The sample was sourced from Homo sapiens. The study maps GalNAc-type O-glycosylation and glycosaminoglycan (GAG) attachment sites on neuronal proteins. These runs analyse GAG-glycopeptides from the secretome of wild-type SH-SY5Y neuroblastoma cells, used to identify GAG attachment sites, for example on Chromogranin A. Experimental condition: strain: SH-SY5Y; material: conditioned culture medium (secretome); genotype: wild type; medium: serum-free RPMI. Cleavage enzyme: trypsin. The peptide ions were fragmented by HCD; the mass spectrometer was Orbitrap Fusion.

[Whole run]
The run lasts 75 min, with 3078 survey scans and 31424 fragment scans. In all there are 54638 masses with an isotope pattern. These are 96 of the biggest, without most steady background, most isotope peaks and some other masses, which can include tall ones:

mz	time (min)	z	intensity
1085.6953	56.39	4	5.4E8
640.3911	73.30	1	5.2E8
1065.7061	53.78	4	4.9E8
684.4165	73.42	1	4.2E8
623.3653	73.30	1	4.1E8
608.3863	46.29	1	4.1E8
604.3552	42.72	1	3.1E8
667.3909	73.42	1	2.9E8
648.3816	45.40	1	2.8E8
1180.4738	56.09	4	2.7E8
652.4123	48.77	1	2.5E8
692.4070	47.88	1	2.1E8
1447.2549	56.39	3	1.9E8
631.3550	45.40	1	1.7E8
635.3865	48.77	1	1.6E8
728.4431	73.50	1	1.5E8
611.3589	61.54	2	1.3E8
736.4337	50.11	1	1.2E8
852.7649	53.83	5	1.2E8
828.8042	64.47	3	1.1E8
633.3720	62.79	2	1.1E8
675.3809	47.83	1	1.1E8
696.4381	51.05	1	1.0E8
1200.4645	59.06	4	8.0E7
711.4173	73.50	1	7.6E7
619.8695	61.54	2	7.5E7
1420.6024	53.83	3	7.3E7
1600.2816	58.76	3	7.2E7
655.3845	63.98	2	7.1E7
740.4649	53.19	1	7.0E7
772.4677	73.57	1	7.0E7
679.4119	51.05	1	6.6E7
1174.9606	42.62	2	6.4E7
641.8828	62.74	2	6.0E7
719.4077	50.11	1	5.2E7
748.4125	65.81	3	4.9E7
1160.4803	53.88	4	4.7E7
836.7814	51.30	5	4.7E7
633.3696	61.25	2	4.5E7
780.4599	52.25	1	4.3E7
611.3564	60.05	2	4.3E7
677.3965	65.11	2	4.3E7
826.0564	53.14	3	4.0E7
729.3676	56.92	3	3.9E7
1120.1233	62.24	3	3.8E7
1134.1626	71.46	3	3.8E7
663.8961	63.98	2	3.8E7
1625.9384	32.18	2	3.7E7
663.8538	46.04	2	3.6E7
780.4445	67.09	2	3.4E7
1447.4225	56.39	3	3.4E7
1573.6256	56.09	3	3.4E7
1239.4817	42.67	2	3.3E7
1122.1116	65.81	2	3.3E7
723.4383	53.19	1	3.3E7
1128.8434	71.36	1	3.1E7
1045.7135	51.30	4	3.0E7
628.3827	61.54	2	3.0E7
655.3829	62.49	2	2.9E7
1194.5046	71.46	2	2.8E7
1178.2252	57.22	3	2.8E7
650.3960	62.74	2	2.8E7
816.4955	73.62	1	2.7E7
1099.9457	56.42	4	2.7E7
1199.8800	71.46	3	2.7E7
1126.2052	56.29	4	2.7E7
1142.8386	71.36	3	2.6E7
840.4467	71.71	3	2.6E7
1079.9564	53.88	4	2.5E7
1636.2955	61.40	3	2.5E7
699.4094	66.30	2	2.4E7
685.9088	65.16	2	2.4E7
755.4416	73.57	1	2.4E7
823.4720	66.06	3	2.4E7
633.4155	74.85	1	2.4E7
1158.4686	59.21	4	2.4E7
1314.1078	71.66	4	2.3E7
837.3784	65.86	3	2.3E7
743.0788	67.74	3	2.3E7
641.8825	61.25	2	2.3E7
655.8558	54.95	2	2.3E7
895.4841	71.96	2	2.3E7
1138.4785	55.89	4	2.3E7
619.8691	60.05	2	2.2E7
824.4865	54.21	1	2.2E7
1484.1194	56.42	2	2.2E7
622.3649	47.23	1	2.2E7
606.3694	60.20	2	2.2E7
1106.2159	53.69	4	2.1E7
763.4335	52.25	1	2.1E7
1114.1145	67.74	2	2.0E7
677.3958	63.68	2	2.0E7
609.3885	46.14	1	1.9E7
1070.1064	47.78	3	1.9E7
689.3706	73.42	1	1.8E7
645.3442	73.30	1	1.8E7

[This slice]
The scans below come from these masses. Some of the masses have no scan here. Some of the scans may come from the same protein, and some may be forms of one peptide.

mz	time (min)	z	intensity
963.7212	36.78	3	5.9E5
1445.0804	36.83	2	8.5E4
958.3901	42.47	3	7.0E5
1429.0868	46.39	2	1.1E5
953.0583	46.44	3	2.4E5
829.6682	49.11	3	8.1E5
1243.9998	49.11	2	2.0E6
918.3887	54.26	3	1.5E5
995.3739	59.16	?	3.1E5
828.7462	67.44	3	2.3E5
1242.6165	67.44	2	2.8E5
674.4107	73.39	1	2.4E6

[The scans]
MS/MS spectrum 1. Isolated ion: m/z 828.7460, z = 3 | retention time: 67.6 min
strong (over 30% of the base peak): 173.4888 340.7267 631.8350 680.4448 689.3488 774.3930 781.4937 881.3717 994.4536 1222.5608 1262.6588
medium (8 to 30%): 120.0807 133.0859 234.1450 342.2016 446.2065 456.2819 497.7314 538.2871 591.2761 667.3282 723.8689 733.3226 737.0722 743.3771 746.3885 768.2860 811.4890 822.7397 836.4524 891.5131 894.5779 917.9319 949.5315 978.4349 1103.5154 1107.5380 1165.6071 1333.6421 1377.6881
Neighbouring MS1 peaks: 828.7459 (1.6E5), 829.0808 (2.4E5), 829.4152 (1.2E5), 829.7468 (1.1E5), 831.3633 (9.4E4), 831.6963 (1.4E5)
Hits:
* LDM(ox)NYDLLLDPSEINAIYLDK: fairly high, 90%
From: Testican-1 (SPOCK1, Q08629)
Ion assignments:
int(DLL) 342.2016
y4+ 538.2871
y11++ 631.8350
y12++ 689.3488
b6+ 768.2860
precursor-H2O+++ 822.7397
y7+ 836.4524
b7+ 881.3717
y8+ 949.5315
b8+ 994.4536
b9+ 1107.5380
y10+ 1165.6071
b10+ 1222.5608
y11+ 1262.6588
y12+ 1377.6881

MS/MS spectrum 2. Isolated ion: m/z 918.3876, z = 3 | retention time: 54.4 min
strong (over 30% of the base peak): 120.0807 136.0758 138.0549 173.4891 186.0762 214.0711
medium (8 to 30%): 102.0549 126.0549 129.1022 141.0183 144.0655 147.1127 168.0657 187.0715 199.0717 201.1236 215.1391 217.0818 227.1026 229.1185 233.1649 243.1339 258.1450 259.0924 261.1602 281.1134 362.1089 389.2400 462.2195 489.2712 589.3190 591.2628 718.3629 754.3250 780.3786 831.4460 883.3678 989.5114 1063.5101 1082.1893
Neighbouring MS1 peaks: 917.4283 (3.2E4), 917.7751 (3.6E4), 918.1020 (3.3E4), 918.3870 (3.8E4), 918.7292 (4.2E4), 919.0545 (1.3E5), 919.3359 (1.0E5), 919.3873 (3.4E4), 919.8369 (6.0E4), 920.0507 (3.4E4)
Hits:
* IFLDLDTDDDLNSDDYEYEDEAK: fairly high, 90%
From: Ubiquitin carboxyl-terminal hydrolase 13 (USP13, Q92995)
Ion assignments:
E immonium 102.0549
F immonium 120.0807
y1-H2O+ 129.1022
Y immonium 136.0758
y1+ 147.1127
y2-NH3+ 201.1236
a2+ 233.1649
b2+ 261.1602
y4+ 462.2195
b4+ 489.2712
y5+ 591.2628
y6+ 754.3250
y7+ 883.3678

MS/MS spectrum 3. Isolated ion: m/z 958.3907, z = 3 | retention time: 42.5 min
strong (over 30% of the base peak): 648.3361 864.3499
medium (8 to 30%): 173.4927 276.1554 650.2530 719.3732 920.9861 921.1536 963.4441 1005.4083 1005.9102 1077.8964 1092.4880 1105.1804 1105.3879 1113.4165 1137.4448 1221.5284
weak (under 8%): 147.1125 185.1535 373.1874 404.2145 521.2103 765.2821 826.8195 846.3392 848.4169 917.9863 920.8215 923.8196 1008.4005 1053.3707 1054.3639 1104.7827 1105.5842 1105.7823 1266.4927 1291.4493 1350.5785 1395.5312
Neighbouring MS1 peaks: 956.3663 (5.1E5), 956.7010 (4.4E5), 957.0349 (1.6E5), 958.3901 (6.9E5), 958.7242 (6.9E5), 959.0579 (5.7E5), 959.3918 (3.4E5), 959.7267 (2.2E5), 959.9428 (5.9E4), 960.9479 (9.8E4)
Hits:
* EMLM(ox)EDVGSEEEQEEEDEAPFQEK: medium, 65%
* EM(ox)LMEDVGSEEEQEEEDEAPFQEK: very low, 30%
From: Nuclear ubiquitous casein and cyclin-dependent kinase substrate 1 (NUCKS1, Q9H1E3)
Ion assignments (first sequence):
y1+ 147.1125
y2+ 276.1554
int(PFQ) 373.1874
y3+ 404.2145
b4+ 521.2103
y5+ 648.3361
b5+ 650.2530
y6+ 719.3732
b6+ 765.2821
b7-H2O+ 846.3392
y7+ 848.4169
b7+ 864.3499
y8+ 963.4441
y17++ 1005.4083
y17++ isotope 1005.9102
b9+ 1008.4005
y9+ 1092.4880
b10+ 1137.4448
y10+ 1221.5284
b11+ 1266.4927
y11+ 1350.5785
b12+ 1395.5312

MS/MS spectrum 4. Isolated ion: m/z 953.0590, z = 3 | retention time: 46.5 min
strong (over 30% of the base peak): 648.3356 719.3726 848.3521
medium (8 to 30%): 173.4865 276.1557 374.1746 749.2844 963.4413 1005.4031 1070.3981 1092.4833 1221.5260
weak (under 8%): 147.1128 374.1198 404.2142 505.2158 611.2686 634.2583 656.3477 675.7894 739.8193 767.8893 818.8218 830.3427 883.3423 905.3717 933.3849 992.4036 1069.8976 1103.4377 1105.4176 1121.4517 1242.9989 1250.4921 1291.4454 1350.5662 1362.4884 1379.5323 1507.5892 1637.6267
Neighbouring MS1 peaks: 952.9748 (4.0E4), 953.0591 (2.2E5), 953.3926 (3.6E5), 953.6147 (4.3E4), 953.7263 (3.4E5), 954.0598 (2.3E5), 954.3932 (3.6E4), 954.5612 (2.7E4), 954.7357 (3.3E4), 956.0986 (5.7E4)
Hits:
* EMLMEDVGSEEEQEEEDEAPFQEK: high, 99%
From: Nuclear ubiquitous casein and cyclin-dependent kinase substrate 1 (NUCKS1, Q9H1E3)
Ion assignments:
y1+ 147.1128
y2+ 276.1557
int(EED) 374.1198
b3+ 374.1746
y3+ 404.2142
b4+ 505.2158
y10++ 611.2686
b5+ 634.2583
y5+ 648.3356
y11++ 675.7894
y6+ 719.3726
y12++ 739.8193
b6+ 749.2844
b7-H2O+ 830.3427
b7+ 848.3521
b8+ 905.3717
y15++ 933.3849
y8+ 963.4413
b9+ 992.4036
y17++ 1005.4031
y9+ 1092.4833
b10-H2O+ 1103.4377
b10+ 1121.4517
y10+ 1221.5260
b11+ 1250.4921
y11+ 1350.5662
b12+ 1379.5323
b13+ 1507.5892

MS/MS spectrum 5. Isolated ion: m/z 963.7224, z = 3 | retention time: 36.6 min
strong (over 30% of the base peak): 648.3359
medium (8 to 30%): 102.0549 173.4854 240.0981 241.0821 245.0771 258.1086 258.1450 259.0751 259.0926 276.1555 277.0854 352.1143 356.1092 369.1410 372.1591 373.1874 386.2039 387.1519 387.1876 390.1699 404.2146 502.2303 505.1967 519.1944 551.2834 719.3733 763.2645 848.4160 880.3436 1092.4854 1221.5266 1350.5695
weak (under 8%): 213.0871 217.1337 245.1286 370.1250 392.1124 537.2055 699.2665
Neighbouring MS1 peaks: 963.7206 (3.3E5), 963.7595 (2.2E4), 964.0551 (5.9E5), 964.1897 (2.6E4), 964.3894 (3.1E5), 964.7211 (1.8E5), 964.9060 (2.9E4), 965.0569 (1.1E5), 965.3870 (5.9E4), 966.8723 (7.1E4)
Compared with scan 4, this peptide measures about 31.99 Da heavier. Shared peaks include that scan's y2+, y3+, y5+, y6+, y9+, y10+ and y11+. Shifted by that mass: that scan's b4+ to 537.2055, b7+ to 880.3436.
Hits:
* EM(ox)LM(ox)EDVGSEEEQEEEDEAPFQEK: high, 99%
From: Nuclear ubiquitous casein and cyclin-dependent kinase substrate 1 (NUCKS1, Q9H1E3)
Ion assignments:
a1+ 102.0549
b2-CH4SO+ 213.0871
int(PF-CO) 217.1337
int(EQ-H2O) 240.0981
int(EE-H2O) 241.0821
int(ED) 245.0771
int(PF) 245.1286
int(EQ) 258.1086
y2-H2O+ 258.1450
b2-H2O+ 259.0751
int(EE) 259.0926
y2+ 276.1555
b2+ 277.0854
int(EEQ-H2O) 369.1410
b3-H2O+ 372.1591
int(PFQ) 373.1874
y3-H2O+ 386.2039
int(EEQ) 387.1519
y3-NH3+ 387.1876
b3+ 390.1699
int(M(ox)ED) 392.1124
y3+ 404.2146
int(PFQE) 502.2303
int(LM(ox)ED) 505.1967
b4-H2O+ 519.1944
b4+ 537.2055
y4+ 551.2834
y5+ 648.3359
y6+ 719.3733
b6-H2O+ 763.2645
y7+ 848.4160
b7+ 880.3436
y9+ 1092.4854
y10+ 1221.5266
y11+ 1350.5695

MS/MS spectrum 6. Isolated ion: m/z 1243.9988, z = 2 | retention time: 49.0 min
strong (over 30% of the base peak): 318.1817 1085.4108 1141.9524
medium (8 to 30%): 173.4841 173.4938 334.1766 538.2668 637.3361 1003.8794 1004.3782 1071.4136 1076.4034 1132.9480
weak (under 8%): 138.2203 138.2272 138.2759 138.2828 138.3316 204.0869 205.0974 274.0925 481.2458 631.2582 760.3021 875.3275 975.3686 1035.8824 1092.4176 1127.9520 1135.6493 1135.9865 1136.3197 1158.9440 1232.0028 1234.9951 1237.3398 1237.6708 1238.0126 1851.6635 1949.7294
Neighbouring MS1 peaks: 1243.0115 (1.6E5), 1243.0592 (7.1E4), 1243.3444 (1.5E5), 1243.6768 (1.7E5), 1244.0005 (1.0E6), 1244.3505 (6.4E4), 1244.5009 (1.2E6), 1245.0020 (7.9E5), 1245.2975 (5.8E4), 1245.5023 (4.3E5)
Hits:
* AVTEDDEDEDDDKEDEVGYIW: high, 99%
From: Testican-1 (SPOCK1, Q08629)
Ion assignments:
y1+ 205.0974
y2+ 318.1817
int(GYI) 334.1766
y3+ 481.2458
y4+ 538.2668
b6+ 631.2582
y5+ 637.3361
b7+ 760.3021
b8+ 875.3275
b17++ 975.3686
b18++ 1003.8794
b9+ 1004.3782
b19-H2O++ 1076.4034
b19++ 1085.4108
b20-H2O++ 1132.9480
b20++ 1141.9524
y19++ 1158.9440
precursor-H2O++ 1234.9951
b17+ 1949.7294

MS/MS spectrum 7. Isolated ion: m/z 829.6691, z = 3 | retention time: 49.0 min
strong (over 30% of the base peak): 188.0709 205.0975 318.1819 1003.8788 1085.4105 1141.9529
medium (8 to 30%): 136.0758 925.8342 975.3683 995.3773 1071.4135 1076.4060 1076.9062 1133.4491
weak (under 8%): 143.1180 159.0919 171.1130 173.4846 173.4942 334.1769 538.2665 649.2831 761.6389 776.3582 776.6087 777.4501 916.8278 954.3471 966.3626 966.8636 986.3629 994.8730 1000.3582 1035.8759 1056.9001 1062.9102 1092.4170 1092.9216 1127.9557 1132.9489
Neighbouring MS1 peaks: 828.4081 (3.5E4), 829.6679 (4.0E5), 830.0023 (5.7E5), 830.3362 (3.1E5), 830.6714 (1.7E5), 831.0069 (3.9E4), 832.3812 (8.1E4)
The same neutral mass as scan 6, at another charge and at about the same time. The peaks in common include that scan's b17++, b18++, b19++, b20++, y1+, y2+ and y4+.
Hits:
* AVTEDDEDEDDDKEDEVGYIW: fairly high, 90%
From: Testican-1 (SPOCK1, Q08629)
Ion assignments:
Y immonium 136.0758
a2+ 143.1180
W immonium 159.0919
b2+ 171.1130
y1+ 205.0975
y2+ 318.1819
int(GYI) 334.1769
y4+ 538.2665
b16-H2O++ 916.8278
b16++ 925.8342
b17-H2O++ 966.3626
b17-NH3++ 966.8636
b17++ 975.3683
b9-H2O+ 986.3629
b18-H2O++ 994.8730
b18-H2O++ isotope 995.3773
b18++ 1003.8788
b19-H2O++ 1076.4060
b19-NH3++ 1076.9062
b19++ 1085.4105
b20-H2O++ 1132.9489
b20-NH3++ 1133.4491
b20++ 1141.9529

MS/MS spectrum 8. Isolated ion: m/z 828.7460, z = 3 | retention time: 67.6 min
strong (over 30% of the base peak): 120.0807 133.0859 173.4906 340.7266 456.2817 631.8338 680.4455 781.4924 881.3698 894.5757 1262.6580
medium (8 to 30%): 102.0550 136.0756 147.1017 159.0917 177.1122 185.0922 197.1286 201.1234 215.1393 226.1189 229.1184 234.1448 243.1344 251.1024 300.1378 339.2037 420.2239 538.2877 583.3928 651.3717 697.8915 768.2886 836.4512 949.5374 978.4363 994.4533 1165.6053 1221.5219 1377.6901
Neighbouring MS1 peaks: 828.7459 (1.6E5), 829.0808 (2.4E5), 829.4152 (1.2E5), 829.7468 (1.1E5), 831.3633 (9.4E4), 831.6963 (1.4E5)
Same precursor as scan 1 and at about the same time. Recurring here: scan 1's b8+, y4+, y7+, y8+, y10+, y11+, y11++ and y12+.
Hits:
* LDM(ox)NYDLLLDPSEINAIYLDK: high, 99%
From: Testican-1 (SPOCK1, Q08629)
Ion assignments:
E immonium 102.0550
Y immonium 136.0756
a2+ 201.1234
b2+ 229.1184
y4+ 538.2877
y11++ 631.8338
y5+ 651.3717
b6+ 768.2886
y7+ 836.4512
b7+ 881.3698
y8+ 949.5374
b8+ 994.4533
y10+ 1165.6053
y11+ 1262.6580
y12+ 1377.6901

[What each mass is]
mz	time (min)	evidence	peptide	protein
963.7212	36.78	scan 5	EM(ox)LM(ox)EDVGSEEEQEEEDEAPFQEK	NUCKS1
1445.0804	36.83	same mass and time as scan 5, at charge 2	EM(ox)LM(ox)EDVGSEEEQEEEDEAPFQEK	NUCKS1
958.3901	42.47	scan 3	EMLM(ox)EDVGSEEEQEEEDEAPFQEK (site uncertain)	NUCKS1
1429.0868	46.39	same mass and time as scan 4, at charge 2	EMLMEDVGSEEEQEEEDEAPFQEK	NUCKS1
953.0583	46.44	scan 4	EMLMEDVGSEEEQEEEDEAPFQEK	NUCKS1
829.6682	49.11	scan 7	AVTEDDEDEDDDKEDEVGYIW	SPOCK1
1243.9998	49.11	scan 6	AVTEDDEDEDDDKEDEVGYIW	SPOCK1
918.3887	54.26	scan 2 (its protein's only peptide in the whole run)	IFLDLDTDDDLNSDDYEYEDEAK	USP13 (rests on one peptide)
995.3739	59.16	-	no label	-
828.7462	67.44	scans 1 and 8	LDM(ox)NYDLLLDPSEINAIYLDK	SPOCK1
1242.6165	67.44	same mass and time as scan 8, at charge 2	LDM(ox)NYDLLLDPSEINAIYLDK	SPOCK1
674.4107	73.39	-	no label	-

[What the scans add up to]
- Scans 1, 6, 7 and 8: 2 peptides of Testican-1 (SPOCK1, Q08629). These scans cover residues 256-276 and 419-439 of its 439 residues.